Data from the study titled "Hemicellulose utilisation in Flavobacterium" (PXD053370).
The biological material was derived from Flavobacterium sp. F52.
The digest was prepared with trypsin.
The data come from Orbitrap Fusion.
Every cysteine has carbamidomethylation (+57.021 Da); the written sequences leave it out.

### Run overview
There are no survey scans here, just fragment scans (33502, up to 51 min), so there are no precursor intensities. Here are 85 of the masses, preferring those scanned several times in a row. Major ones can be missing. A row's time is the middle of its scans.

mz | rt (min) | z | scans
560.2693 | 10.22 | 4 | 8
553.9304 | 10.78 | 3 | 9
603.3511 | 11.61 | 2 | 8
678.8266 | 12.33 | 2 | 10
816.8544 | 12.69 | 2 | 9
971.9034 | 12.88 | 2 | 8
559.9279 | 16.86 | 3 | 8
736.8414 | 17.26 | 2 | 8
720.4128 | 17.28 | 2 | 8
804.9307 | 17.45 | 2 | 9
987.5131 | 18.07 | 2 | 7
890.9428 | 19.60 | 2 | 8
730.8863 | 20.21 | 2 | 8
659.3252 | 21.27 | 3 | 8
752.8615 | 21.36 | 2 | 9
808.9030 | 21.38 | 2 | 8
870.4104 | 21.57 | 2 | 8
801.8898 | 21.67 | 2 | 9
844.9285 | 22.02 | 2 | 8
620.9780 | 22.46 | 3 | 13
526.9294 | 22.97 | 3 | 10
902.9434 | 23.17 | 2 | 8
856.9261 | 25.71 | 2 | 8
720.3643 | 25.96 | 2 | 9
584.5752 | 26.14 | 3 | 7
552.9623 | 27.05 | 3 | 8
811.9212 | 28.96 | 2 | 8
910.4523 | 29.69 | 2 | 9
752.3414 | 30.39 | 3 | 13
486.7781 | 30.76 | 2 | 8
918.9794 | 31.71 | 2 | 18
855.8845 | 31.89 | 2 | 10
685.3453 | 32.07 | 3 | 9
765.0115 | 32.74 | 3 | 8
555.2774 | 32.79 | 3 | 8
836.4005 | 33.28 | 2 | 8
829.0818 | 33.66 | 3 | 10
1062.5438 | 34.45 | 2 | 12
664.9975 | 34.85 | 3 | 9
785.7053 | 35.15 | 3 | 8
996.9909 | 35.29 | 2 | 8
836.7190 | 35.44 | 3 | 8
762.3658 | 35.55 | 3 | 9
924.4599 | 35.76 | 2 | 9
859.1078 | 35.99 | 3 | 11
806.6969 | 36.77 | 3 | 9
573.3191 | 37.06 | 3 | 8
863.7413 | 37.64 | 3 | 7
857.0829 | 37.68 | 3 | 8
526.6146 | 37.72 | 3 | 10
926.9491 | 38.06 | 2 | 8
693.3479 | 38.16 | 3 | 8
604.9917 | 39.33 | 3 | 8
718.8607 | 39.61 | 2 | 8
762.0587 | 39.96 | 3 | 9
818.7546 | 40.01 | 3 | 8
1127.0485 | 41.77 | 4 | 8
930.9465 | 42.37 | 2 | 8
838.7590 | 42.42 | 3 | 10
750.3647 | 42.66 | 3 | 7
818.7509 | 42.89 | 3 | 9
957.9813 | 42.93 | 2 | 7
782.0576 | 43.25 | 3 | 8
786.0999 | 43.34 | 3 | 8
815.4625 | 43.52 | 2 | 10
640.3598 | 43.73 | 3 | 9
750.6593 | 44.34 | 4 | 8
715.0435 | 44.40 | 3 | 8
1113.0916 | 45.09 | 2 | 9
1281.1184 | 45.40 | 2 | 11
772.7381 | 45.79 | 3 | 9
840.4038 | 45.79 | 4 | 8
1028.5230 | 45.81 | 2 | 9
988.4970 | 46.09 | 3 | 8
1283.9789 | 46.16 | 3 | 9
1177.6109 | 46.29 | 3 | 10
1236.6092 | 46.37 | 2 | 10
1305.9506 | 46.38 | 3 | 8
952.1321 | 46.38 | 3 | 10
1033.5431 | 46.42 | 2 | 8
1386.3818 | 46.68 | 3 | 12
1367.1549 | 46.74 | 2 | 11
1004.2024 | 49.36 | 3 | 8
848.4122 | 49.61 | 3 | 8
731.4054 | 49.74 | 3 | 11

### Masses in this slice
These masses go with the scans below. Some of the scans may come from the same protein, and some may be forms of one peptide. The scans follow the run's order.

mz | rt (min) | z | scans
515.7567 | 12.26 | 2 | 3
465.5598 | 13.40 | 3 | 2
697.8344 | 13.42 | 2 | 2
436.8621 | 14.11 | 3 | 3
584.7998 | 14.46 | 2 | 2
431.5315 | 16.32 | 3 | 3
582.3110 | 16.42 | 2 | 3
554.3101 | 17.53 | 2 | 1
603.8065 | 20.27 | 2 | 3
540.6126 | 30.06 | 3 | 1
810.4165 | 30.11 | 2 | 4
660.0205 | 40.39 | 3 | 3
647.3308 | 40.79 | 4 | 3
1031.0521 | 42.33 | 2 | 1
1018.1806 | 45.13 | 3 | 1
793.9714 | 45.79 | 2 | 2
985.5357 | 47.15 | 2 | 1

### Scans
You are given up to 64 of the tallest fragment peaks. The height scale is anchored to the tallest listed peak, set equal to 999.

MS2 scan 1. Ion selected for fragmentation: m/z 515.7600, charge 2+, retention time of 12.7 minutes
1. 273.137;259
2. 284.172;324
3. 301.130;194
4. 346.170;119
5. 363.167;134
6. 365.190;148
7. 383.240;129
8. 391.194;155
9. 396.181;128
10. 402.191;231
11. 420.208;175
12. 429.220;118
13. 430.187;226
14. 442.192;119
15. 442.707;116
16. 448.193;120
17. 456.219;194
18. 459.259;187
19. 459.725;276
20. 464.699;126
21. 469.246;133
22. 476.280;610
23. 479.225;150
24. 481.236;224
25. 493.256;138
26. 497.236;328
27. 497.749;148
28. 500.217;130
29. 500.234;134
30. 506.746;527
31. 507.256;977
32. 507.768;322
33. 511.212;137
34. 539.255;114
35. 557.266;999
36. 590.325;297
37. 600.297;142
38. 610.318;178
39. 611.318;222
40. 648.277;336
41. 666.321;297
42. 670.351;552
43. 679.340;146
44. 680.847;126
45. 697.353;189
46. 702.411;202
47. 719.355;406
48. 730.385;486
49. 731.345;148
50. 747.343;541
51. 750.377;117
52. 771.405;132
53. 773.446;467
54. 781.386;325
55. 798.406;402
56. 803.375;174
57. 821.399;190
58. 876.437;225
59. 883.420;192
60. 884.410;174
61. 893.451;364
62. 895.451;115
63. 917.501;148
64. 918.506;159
Peak labels: 284.17 (y2+), 383.24 (y3+), 730.39 (y6+), 893.45 (y7+), 301.13 (b2+), 448.19 (b3+), 648.28 (b5+), 747.34 (b6+), 884.41 (b7+), 442.71 (b7++), 876.44 (y7-NH3+), 430.19 (b3-H2O+), 273.14 (a2+), 420.21 (a3+), 719.36 (a6+), 506.75 (parent-H2O++)
Assignment: HYFEAVHK
ID confidence: 99%
Other contenders: none found
Apparently also in the isolation window: LNHQFTDR (2+), giving 365.19 (b3+), 391.19 (y3+), 666.32 (y5+), 803.38 (y6+)

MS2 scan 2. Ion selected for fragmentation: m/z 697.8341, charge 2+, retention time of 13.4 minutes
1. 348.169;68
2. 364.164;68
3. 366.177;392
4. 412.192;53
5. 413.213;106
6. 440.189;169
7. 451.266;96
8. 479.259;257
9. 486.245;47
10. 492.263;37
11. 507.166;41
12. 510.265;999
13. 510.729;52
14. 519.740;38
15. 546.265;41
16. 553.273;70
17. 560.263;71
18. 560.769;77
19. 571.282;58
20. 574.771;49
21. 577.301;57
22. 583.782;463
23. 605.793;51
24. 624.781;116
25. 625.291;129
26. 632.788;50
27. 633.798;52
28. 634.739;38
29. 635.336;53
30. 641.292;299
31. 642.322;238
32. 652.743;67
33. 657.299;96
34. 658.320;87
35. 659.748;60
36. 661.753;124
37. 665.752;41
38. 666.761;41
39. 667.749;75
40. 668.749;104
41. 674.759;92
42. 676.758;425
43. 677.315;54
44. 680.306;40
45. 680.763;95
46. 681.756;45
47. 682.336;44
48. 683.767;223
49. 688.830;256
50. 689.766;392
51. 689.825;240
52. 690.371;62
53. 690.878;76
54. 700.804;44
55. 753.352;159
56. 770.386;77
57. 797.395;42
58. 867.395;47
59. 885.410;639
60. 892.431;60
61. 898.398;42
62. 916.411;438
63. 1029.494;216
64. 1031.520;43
Peak labels: 413.21 (y3+), 510.27 (y4+), 625.29 (y5+), 753.35 (y6+), 916.41 (y7+), 1029.49 (y8+), 583.78 (y9++), 641.29 (y10++), 366.18 (b3+), 479.26 (b4+), 642.32 (b5+), 770.39 (b6+), 885.41 (b7+), 560.26 (b9++), 624.78 (b10++), 898.40 (y7-H2O+), 574.77 (y9-H2O++), 348.17 (b3-H2O+), 867.40 (b7-H2O+), 451.27 (a4+), 688.83 (parent-H2O++), 560.77 (b9++ iso1)
Assignment: IDHLYQDPHEK
ID confidence: 99%
Other contenders: none found

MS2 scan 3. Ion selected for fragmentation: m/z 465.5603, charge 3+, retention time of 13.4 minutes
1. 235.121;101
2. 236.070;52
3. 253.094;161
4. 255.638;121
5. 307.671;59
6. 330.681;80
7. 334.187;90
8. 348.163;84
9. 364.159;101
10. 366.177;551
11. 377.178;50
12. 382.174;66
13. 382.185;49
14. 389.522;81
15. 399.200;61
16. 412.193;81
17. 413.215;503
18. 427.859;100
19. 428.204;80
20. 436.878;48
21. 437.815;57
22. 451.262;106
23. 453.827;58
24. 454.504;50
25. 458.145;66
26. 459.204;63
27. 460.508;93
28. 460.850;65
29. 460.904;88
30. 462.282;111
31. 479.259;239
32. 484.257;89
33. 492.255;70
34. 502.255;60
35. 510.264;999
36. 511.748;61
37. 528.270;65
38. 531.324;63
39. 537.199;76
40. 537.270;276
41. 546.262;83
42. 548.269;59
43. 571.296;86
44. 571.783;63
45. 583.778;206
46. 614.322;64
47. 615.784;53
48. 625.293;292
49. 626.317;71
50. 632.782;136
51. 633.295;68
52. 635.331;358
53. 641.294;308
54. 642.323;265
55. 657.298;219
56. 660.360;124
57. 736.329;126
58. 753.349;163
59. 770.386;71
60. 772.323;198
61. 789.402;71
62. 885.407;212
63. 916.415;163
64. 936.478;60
The same neutral mass as scan 2, at another charge and at about the same time. Shared peaks include that scan's b7+, y3+, y4+, y5+, y6+, y7+, y9++ and y10++.
Peak labels: 413.22 (y3+), 510.26 (y4+), 255.64 (y4++), 625.29 (y5+), 753.35 (y6+), 377.18 (y6++), 916.42 (y7+), 583.78 (y9++), 389.52 (y9+++), 641.29 (y10++), 366.18 (b3+), 479.26 (b4+), 642.32 (b5+), 770.39 (b6+), 885.41 (b7+), 492.26 (y4-H2O+), 736.33 (y6-NH3+), 632.78 (y10-NH3++), 348.16 (b3-H2O+), 615.78 (b10-H2O++), 451.26 (a4+), 253.09 (internal DH), 364.16 (internal PHE)
Assignment: IDHLYQDPHEK
ID confidence: 99%
Other contenders: none found

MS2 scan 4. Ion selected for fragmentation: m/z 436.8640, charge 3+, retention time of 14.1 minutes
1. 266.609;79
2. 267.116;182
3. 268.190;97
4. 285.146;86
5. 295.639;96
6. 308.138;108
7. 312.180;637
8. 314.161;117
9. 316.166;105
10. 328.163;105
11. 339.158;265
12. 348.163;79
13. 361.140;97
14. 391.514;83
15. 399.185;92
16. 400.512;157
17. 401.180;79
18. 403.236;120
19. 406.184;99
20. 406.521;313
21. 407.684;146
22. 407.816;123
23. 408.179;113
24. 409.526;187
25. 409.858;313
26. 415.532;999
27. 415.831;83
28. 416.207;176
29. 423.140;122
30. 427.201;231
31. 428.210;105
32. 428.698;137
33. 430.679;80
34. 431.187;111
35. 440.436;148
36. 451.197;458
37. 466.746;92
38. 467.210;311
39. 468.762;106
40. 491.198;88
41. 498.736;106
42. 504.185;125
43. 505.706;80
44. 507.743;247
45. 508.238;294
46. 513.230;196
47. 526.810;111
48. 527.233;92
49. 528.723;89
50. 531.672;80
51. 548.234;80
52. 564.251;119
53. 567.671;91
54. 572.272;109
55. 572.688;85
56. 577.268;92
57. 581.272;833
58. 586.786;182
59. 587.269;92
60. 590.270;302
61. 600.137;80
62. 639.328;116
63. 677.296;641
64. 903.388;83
Peak labels: 312.18 (y2+), 427.20 (y3+), 590.27 (y4+), 295.64 (y4++), 677.30 (y5+), 339.16 (y5++), 407.68 (y6++), 451.20 (y7++), 507.74 (y8++), 581.27 (y9++), 498.74 (y8-H2O++), 572.27 (y9-H2O++), 267.12 (a2+), 415.53 (parent-CH4SO+++), 431.19 (parent-NH3+++)
Assignment: M[+15.9949]FLSHSYDHR
ID confidence: 99%
Other contenders: none found
Source protein: Dihydrolipoamide acetyltransferase component of pyruvate dehydrogenase complex (odhB, A0AAC9D155, Flavobacterium anhuiense)

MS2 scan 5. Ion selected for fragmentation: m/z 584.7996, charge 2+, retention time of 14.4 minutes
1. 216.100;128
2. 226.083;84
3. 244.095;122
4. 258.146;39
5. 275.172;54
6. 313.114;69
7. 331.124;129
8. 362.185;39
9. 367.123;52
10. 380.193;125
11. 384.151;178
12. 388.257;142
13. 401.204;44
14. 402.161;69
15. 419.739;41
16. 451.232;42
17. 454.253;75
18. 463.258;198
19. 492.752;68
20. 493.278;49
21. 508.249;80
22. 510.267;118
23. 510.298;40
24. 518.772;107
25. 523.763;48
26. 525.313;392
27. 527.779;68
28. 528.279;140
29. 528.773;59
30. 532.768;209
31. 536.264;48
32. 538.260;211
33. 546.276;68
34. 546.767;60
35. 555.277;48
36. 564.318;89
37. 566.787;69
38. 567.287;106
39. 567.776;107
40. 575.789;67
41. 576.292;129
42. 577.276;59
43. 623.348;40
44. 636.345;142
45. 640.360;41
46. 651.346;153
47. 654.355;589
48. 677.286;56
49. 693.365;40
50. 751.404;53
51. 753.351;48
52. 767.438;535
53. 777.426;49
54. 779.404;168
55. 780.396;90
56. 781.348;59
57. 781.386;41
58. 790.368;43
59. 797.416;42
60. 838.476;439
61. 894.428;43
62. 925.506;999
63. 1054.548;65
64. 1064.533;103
Peak labels: 275.17 (y2+), 388.26 (y3+), 525.31 (y4+), 654.36 (y5+), 767.44 (y6+), 838.48 (y7+), 419.74 (y7++), 925.51 (y8+), 463.26 (y8++), 1054.55 (y9+), 527.78 (y9++), 244.10 (b2+), 331.12 (b3+), 402.16 (b4+), 781.35 (b7+), 894.43 (b8+), 258.15 (y2-NH3+), 636.35 (y5-H2O+), 454.25 (y8-H2O++), 518.77 (y9-H2O++), 226.08 (b2-H2O+), 313.11 (b3-H2O+), 384.15 (b4-H2O+), 216.10 (a2+), 753.35 (a7+), 575.79 (parent-H2O++), 576.29 (parent-NH3++), 380.19 (internal IEH), 401.20 (internal ESAI), 451.23 (internal AIEH), 493.28 (internal IEHL), 508.25 (internal EHLQ)
Assignment: NESAIEHLQK
ID confidence: 99%
Other contenders: none found
Source protein: Glycerol-3-phosphate dehydrogenase (gpsA, A0A1G5CGL1, Flavobacterium anhuiense)

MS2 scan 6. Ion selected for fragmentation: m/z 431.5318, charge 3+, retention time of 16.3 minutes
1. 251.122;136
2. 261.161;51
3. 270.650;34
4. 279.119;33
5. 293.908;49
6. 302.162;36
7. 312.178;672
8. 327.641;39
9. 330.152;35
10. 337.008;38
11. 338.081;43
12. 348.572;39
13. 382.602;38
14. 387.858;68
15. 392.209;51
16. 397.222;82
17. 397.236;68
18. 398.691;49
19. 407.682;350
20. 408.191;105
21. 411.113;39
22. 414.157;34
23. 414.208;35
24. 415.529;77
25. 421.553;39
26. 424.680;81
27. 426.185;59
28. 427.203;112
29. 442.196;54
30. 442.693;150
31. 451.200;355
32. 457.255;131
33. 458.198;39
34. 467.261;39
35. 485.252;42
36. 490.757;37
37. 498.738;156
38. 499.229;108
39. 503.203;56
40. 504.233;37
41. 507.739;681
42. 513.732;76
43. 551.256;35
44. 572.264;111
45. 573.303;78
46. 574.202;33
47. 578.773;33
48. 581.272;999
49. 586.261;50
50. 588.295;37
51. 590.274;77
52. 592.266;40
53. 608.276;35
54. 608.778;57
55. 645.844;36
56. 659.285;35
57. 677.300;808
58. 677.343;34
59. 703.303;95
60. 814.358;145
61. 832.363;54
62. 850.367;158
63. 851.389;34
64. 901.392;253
Relative to scan 4, this peptide measures about 16.00 Da lighter. Recurring here: that scan's y2+, y3+, y4+, y5+, y6++, y7++, y8++ and y9++.
Peak labels: 312.18 (y2+), 427.20 (y3+), 590.27 (y4+), 677.30 (y5+), 814.36 (y6+), 407.68 (y6++), 901.39 (y7+), 451.20 (y7++), 507.74 (y8++), 581.27 (y9++), 279.12 (b2+), 572.26 (y4-H2O+), 659.29 (y5-H2O+), 330.15 (y5-H2O++), 442.20 (y7-H2O++), 442.69 (y7-NH3++), 498.74 (y8-H2O++), 499.23 (y8-NH3++), 251.12 (a2+), 261.16 (internal FL), 485.25 (internal FLSH)
Assignment: MFLSHSYDHR
ID confidence: 99%
Other contenders: none found
Source protein: Dihydrolipoamide acetyltransferase component of pyruvate dehydrogenase complex (odhB, A0AAC9D155, Flavobacterium anhuiense)

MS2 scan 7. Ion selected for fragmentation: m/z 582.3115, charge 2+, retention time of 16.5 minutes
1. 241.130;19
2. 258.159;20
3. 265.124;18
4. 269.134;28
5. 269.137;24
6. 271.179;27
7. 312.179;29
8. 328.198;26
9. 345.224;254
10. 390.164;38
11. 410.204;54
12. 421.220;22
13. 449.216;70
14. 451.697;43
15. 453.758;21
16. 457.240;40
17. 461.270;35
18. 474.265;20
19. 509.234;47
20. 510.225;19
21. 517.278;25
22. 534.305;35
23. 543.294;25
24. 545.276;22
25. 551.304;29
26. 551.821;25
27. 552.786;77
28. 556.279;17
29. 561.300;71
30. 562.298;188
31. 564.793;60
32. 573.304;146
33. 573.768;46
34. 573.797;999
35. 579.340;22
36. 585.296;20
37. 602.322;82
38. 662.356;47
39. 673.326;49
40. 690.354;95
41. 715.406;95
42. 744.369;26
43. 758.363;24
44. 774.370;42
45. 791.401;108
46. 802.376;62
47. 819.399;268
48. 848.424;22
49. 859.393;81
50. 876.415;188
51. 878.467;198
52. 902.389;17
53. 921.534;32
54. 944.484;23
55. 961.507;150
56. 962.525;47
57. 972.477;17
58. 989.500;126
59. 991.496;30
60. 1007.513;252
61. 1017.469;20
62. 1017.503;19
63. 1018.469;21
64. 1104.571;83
Peak labels: 345.22 (y3+), 474.27 (y4+), 602.32 (y5+), 715.41 (y6+), 878.47 (y7+), 1007.51 (y8+), 449.22 (b3+), 562.30 (b4+), 690.35 (b5+), 819.40 (b6+), 410.20 (b6++), 876.42 (b7+), 989.50 (b8+), 271.18 (y2-NH3+), 328.20 (y3-NH3+), 457.24 (y4-NH3+), 585.30 (y5-NH3+), 545.28 (b4-NH3+), 673.33 (b5-NH3+), 802.38 (b6-NH3+), 859.39 (b7-NH3+), 972.48 (b8-NH3+), 258.16 (a2+), 421.22 (a3+), 534.31 (a4+), 662.36 (a5+), 791.40 (a6+), 848.42 (a7+), 961.51 (a8+), 573.30 (parent-H2O++), 573.80 (parent-NH3++)
Assignment: REYIQEGLR
ID confidence: 99%
Other contenders: none found

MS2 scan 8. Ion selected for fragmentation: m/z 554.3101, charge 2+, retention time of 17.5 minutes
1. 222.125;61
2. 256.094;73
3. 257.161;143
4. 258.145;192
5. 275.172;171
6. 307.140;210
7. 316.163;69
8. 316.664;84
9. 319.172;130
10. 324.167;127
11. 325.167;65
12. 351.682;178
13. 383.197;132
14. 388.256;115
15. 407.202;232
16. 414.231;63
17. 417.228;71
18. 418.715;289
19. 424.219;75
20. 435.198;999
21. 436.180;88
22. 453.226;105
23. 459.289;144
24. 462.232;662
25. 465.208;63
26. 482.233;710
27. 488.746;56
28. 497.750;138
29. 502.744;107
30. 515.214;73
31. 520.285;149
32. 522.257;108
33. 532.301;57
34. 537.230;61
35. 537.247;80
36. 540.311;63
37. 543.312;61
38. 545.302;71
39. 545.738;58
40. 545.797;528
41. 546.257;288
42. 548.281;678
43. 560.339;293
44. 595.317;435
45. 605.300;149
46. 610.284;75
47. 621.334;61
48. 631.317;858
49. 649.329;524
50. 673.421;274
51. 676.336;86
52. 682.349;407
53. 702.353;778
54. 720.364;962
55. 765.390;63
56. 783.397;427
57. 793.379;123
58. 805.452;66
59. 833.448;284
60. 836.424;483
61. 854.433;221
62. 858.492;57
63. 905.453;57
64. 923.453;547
Peak labels: no ion series assigned
Assignment: no peptide assigned

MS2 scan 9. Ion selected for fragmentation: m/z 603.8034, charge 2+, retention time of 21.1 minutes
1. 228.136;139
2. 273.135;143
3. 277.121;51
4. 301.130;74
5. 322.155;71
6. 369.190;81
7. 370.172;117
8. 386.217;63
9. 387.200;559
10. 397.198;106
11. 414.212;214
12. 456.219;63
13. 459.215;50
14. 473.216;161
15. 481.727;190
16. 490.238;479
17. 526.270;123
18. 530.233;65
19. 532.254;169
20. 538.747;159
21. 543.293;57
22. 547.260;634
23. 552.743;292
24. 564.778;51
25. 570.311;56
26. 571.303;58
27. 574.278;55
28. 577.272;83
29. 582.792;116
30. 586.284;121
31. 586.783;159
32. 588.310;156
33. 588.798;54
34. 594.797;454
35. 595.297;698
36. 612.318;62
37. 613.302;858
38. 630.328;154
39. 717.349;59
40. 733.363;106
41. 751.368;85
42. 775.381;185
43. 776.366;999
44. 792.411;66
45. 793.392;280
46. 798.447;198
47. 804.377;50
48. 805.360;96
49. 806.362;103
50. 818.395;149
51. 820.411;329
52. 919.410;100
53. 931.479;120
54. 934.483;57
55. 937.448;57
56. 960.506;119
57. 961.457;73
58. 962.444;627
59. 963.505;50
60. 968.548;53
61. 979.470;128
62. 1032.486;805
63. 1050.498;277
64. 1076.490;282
Peak labels: 387.20 (y3+), 543.29 (y4+), 630.33 (y5+), 793.39 (y6+), 397.20 (y6++), 979.47 (y7+), 490.24 (y7++), 547.26 (y8++), 228.14 (b2+), 414.21 (b3+), 577.27 (b4+), 820.41 (b6+), 1032.49 (b8+), 369.19 (y3-H2O+), 370.17 (y3-NH3+), 526.27 (y4-NH3+), 612.32 (y5-H2O+), 613.30 (y5-NH3+), 775.38 (y6-H2O+), 776.37 (y6-NH3+), 961.46 (y7-H2O+), 962.44 (y7-NH3+), 481.73 (y7-NH3++), 1076.49 (y8-NH3+), 538.75 (y8-NH3++), 386.22 (a3+), 792.41 (a6+), 594.80 (parent-H2O++), 595.30 (parent-NH3++), 273.14 (internal NW-CO), 301.13 (internal NW), 456.22 (internal SRPD)
Assignment: LNWYSRPDR
ID confidence: 99%
Other contenders: none found

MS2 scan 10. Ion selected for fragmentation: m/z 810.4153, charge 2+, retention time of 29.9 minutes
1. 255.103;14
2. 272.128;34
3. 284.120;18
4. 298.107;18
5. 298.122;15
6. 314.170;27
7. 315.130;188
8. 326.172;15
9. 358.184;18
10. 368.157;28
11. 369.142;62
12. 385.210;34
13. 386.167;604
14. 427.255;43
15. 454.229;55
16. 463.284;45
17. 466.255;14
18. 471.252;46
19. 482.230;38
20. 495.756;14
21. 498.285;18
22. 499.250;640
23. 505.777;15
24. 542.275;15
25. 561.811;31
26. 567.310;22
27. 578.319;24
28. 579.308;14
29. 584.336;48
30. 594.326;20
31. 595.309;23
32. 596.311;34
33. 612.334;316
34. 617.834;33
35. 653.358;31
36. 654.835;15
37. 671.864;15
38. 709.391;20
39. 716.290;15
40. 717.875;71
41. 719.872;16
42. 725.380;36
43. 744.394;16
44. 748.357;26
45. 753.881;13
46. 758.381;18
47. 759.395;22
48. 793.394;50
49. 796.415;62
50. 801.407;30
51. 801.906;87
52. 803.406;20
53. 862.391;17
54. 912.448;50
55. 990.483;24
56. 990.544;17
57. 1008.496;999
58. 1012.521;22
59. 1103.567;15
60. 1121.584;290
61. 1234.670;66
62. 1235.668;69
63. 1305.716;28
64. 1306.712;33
Peak labels: 463.28 (y4+), 578.32 (y5+), 725.38 (y6+), 796.42 (y7+), 1008.50 (y9+), 1121.58 (y10+), 1234.67 (y11+), 617.83 (y11++), 1305.72 (y12+), 653.36 (y12++), 717.88 (y13++), 315.13 (b3+), 386.17 (b4+), 499.25 (b5+), 612.33 (b6+), 709.39 (b7+), 990.48 (y9-H2O+), 495.76 (y9-H2O++), 1103.57 (y10-H2O+), 744.39 (y14-H2O++), 298.11 (b3-NH3+), 368.16 (b4-H2O+), 369.14 (b4-NH3+), 482.23 (b5-NH3+), 594.33 (b6-H2O+), 595.31 (b6-NH3+), 471.25 (a5+), 584.34 (a6+), 801.41 (parent-H2O++), 801.91 (parent-NH3++), 314.17 (internal EAI), 326.17 (internal IPD), 385.21 (internal AEAI), 427.26 (internal EAII), 1235.67 (y11+ iso1), 1306.71 (y12+ iso1)
Assignment: NAEAIIPDAFDSTKK
ID confidence: 99%
Other contenders: none found

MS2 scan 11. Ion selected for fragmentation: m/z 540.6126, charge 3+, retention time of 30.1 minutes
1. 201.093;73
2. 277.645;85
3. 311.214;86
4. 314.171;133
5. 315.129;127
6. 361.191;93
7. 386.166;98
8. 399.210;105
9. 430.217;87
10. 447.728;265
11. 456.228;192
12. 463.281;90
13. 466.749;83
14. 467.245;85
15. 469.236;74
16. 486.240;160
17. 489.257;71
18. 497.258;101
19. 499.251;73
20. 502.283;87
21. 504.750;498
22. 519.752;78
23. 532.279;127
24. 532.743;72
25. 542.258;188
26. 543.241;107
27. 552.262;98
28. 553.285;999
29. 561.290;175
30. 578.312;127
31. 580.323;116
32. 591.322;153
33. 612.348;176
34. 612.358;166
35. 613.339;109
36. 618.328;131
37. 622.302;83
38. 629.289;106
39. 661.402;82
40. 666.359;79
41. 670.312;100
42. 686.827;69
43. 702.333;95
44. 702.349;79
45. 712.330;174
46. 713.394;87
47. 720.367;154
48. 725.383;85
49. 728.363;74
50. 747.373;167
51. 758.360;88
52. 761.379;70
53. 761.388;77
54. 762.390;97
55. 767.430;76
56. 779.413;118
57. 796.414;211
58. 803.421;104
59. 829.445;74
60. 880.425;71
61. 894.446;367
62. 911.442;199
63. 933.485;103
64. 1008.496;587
The same neutral mass as scan 10, at another charge and at about the same time. Recurring here: that scan's b3+, b4+, b5+, y4+, y5+, y6+, y7+ and y9+.
Peak labels: 463.28 (y4+), 578.31 (y5+), 725.38 (y6+), 796.41 (y7+), 911.44 (y8+), 456.23 (y8++), 1008.50 (y9+), 504.75 (y9++), 561.29 (y10++), 315.13 (b3+), 386.17 (b4+), 499.25 (b5+), 728.36 (b14-H2O++), 314.17 (internal EAI)
Assignment: NAEAIIPDAFDSTKK
ID confidence: 99%
Other contenders: none found

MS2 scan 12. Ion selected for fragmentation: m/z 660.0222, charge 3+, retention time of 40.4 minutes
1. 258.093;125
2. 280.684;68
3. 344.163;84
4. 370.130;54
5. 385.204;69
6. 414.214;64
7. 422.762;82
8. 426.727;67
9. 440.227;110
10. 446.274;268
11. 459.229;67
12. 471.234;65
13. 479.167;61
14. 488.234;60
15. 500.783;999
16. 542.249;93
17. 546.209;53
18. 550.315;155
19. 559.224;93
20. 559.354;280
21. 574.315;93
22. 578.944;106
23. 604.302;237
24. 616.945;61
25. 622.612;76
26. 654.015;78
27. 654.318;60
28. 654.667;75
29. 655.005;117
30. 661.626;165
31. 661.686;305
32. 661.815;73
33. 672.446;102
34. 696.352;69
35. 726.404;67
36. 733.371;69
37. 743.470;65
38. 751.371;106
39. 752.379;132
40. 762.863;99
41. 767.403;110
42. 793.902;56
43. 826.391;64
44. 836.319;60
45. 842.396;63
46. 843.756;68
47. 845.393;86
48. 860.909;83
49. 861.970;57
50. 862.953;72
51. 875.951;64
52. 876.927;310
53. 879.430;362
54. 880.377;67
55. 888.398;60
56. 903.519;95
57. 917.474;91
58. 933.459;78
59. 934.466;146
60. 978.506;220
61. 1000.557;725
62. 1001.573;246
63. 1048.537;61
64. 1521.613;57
Peak labels: 446.27 (y4+), 559.35 (y5+), 672.45 (y6+), 743.47 (y7+), 903.52 (y8+), 1000.56 (y9+), 500.78 (y9++), 550.32 (y10++), 604.30 (b6+), 751.37 (b7+), 879.43 (b8+), 440.23 (b8++), 978.51 (b9+), 733.37 (b7-H2O+), 654.02 (parent-H2O+++)
Assignment: KFAAGEFQVPCALIIGTR
ID confidence: 99%
Other contenders: none found

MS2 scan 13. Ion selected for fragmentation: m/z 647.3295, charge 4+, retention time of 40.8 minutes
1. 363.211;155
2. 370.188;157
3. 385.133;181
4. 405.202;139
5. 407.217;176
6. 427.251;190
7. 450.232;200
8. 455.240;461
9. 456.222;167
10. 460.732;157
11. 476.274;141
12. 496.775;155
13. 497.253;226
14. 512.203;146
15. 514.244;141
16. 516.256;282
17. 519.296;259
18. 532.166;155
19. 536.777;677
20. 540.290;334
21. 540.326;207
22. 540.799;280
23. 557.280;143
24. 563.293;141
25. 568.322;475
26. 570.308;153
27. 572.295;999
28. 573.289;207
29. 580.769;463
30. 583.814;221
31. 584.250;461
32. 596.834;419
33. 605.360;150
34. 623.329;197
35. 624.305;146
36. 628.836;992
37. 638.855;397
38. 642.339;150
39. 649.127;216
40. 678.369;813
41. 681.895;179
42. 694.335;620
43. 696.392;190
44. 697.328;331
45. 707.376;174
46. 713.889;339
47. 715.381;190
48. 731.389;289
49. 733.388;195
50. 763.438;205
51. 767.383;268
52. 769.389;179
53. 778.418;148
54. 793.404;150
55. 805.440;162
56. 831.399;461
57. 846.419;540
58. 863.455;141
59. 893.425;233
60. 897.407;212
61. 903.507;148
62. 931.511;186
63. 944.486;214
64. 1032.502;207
Peak labels: no ion series assigned
Assignment: no confident match

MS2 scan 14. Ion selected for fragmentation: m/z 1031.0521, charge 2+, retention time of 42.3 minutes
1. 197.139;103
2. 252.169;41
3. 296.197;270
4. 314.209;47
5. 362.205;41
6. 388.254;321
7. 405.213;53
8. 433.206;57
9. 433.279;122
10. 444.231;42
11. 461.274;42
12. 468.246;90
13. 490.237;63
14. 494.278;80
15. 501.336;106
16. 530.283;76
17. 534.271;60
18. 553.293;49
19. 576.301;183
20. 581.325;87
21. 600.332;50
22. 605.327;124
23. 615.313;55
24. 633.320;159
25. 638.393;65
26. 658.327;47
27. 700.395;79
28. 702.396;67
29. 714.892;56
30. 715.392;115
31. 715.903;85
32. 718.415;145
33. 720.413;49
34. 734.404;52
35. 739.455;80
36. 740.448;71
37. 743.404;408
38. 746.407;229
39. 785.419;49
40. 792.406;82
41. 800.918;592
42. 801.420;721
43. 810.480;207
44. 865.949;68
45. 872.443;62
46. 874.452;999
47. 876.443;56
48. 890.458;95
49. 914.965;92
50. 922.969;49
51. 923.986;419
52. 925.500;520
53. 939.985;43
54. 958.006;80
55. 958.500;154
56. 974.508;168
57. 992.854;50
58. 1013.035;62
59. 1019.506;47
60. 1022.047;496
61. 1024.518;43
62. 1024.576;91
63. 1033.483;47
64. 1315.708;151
Peak labels: no ion series assigned
Assignment: no peptide assigned
Several fragments fit a peptide of similar m/z: ITVFNGLGSFVDATHIAVAK (2+), giving 314.21 (b3+), 388.25 (y4+), 461.27 (b4+), 501.34 (y5+), 810.48 (y8+), 1024.58 (y10+), 1315.71 (y13+)

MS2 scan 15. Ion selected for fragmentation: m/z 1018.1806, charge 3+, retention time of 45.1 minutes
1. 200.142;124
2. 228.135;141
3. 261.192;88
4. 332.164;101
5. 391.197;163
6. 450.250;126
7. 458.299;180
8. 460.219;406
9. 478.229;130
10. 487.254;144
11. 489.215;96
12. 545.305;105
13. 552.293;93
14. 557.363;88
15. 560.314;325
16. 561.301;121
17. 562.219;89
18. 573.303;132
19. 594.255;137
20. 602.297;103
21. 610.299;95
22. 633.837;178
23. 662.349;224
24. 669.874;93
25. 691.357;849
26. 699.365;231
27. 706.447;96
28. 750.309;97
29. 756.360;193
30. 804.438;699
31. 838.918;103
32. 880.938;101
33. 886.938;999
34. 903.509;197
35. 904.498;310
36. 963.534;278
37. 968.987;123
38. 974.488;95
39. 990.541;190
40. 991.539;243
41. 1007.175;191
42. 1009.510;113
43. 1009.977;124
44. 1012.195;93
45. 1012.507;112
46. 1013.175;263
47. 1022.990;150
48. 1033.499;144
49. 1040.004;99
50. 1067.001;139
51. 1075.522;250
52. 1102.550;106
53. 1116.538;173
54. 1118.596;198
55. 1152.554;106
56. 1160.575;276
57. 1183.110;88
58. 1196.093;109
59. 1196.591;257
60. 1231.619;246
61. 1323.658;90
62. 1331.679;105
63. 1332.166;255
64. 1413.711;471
Peak labels: 560.31 (y5+), 691.36 (y6+), 804.44 (y7+), 990.54 (y9+), 1118.60 (y10+), 1040.00 (y19++), 1160.58 (y22++), 1196.09 (y23++), 1231.62 (y24++), 1331.68 (y26++), 228.14 (b2+), 391.20 (b3+), 478.23 (b4+), 662.35 (b6+), 1075.52 (b21++), 487.25 (y9-NH3++), 460.22 (b4-H2O+), 573.30 (b5-H2O+), 1022.99 (b20-H2O++), 1067.00 (b21-NH3++), 1116.54 (b22-NH3++), 200.14 (a2+), 1012.51 (parent-NH3+++), 332.16 (internal LMS), 1196.59 (y23++ iso1)
Assignment: NIYSIAAGIAHGLGYGDNFQSVLMSNAIR
ID confidence: 99%
Other contenders: none found
Source protein: Glycerol-3-phosphate dehydrogenase (gpsA, A0A1G5CGL1, Flavobacterium anhuiense)

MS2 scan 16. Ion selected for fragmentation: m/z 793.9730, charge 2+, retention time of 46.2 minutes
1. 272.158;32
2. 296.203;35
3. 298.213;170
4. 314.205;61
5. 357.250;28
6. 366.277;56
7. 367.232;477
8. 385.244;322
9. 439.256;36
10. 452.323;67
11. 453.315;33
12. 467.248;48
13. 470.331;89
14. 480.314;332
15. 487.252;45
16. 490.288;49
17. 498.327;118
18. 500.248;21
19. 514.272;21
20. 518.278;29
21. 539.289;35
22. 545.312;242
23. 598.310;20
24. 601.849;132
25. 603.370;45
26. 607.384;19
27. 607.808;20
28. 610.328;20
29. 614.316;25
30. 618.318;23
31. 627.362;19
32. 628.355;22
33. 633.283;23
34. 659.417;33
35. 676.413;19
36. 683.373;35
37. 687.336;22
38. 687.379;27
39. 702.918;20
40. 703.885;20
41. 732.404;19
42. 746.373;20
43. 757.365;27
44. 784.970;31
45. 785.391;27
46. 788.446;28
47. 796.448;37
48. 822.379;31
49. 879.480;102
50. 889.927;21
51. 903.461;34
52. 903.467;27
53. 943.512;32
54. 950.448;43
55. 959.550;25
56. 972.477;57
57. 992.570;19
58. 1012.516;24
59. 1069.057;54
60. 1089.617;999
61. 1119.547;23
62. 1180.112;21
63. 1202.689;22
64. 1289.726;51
Peak labels: 490.29 (y4+), 603.37 (y5+), 732.40 (y6+), 879.48 (y7+), 992.57 (y8+), 1089.62 (y9+), 545.31 (y9++), 1202.69 (y10+), 601.85 (y10++), 1289.73 (y11+), 298.21 (b3+), 385.24 (b4+), 498.33 (b5+), 367.23 (b4-H2O+), 480.31 (b5-H2O+), 357.25 (a4+), 470.33 (a5+), 784.97 (parent-H2O++), 314.21 (internal ILS), 487.25 (internal PIFE)
Assignment: AILSLPIFEITLEK
ID confidence: 99%
Other contenders: none found
Source protein: Formate-dependent phosphoribosylglycinamide formyltransferase (purT, A0A444W1P2, Flavobacterium anhuiense)

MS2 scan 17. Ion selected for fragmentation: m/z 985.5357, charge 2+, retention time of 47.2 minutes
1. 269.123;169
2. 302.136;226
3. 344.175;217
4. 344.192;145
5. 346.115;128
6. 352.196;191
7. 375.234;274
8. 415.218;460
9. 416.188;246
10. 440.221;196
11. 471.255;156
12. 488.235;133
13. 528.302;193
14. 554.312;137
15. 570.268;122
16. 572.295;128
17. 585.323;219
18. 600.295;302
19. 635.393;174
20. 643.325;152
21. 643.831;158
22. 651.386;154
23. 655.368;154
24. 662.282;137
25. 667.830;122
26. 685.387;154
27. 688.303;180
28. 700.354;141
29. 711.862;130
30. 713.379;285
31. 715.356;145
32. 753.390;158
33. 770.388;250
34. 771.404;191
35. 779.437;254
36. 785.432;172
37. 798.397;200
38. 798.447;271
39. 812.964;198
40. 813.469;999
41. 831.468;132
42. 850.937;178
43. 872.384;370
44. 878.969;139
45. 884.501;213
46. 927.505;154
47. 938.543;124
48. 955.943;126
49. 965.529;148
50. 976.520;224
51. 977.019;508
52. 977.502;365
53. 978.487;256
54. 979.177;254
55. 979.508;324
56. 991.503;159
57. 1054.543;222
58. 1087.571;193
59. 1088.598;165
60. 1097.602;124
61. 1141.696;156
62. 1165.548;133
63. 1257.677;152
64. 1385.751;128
Peak labels: 1257.68 (y11+), 1385.75 (y13+), 344.18 (b3+), 415.22 (b4+), 528.30 (b5+), 585.32 (b6+), 713.38 (b8+), 1087.57 (b12+), 685.39 (a8+), 976.52 (parent-H2O++), 977.02 (parent-NH3++)
Assignment: ITEALGGAGLFGVEFFLTK
ID confidence: 90%
Other contenders: none found
Source protein: Formate-dependent phosphoribosylglycinamide formyltransferase (purT, A0A444W1P2, Flavobacterium anhuiense)

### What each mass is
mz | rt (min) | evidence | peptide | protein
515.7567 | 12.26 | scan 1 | HYFEAVHK | -
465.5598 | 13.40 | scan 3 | IDHLYQDPHEK | -
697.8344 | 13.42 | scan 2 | IDHLYQDPHEK | -
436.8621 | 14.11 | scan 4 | M[+15.9949]FLSHSYDHR | odhB
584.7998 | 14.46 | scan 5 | NESAIEHLQK | gpsA
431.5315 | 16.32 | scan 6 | MFLSHSYDHR | odhB
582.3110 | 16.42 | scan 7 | REYIQEGLR | -
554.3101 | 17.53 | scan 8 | unassigned | -
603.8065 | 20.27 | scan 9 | LNWYSRPDR | -
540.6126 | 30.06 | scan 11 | NAEAIIPDAFDSTKK | -
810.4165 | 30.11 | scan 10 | NAEAIIPDAFDSTKK | -
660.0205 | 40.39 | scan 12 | KFAAGEFQVPCALIIGTR | -
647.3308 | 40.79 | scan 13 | unassigned | -
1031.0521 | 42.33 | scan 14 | unassigned | -
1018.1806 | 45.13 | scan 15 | NIYSIAAGIAHGLGYGDNFQSVLMSNAIR | gpsA
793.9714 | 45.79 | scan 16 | AILSLPIFEITLEK | purT
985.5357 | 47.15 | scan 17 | ITEALGGAGLFGVEFFLTK | purT

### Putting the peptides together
- Scans 5 and 15: 2 peptides of Glycerol-3-phosphate dehydrogenase (gpsA, A0A1G5CGL1, Flavobacterium anhuiense). These scans cover residues 36-45 and 195-223 of its 331 residues.
- Scans 16 and 17: 2 peptides of Formate-dependent phosphoribosylglycinamide formyltransferase (purT, A0A444W1P2, Flavobacterium anhuiense). These scans cover residues 243-261 and 296-309 of its 386 residues.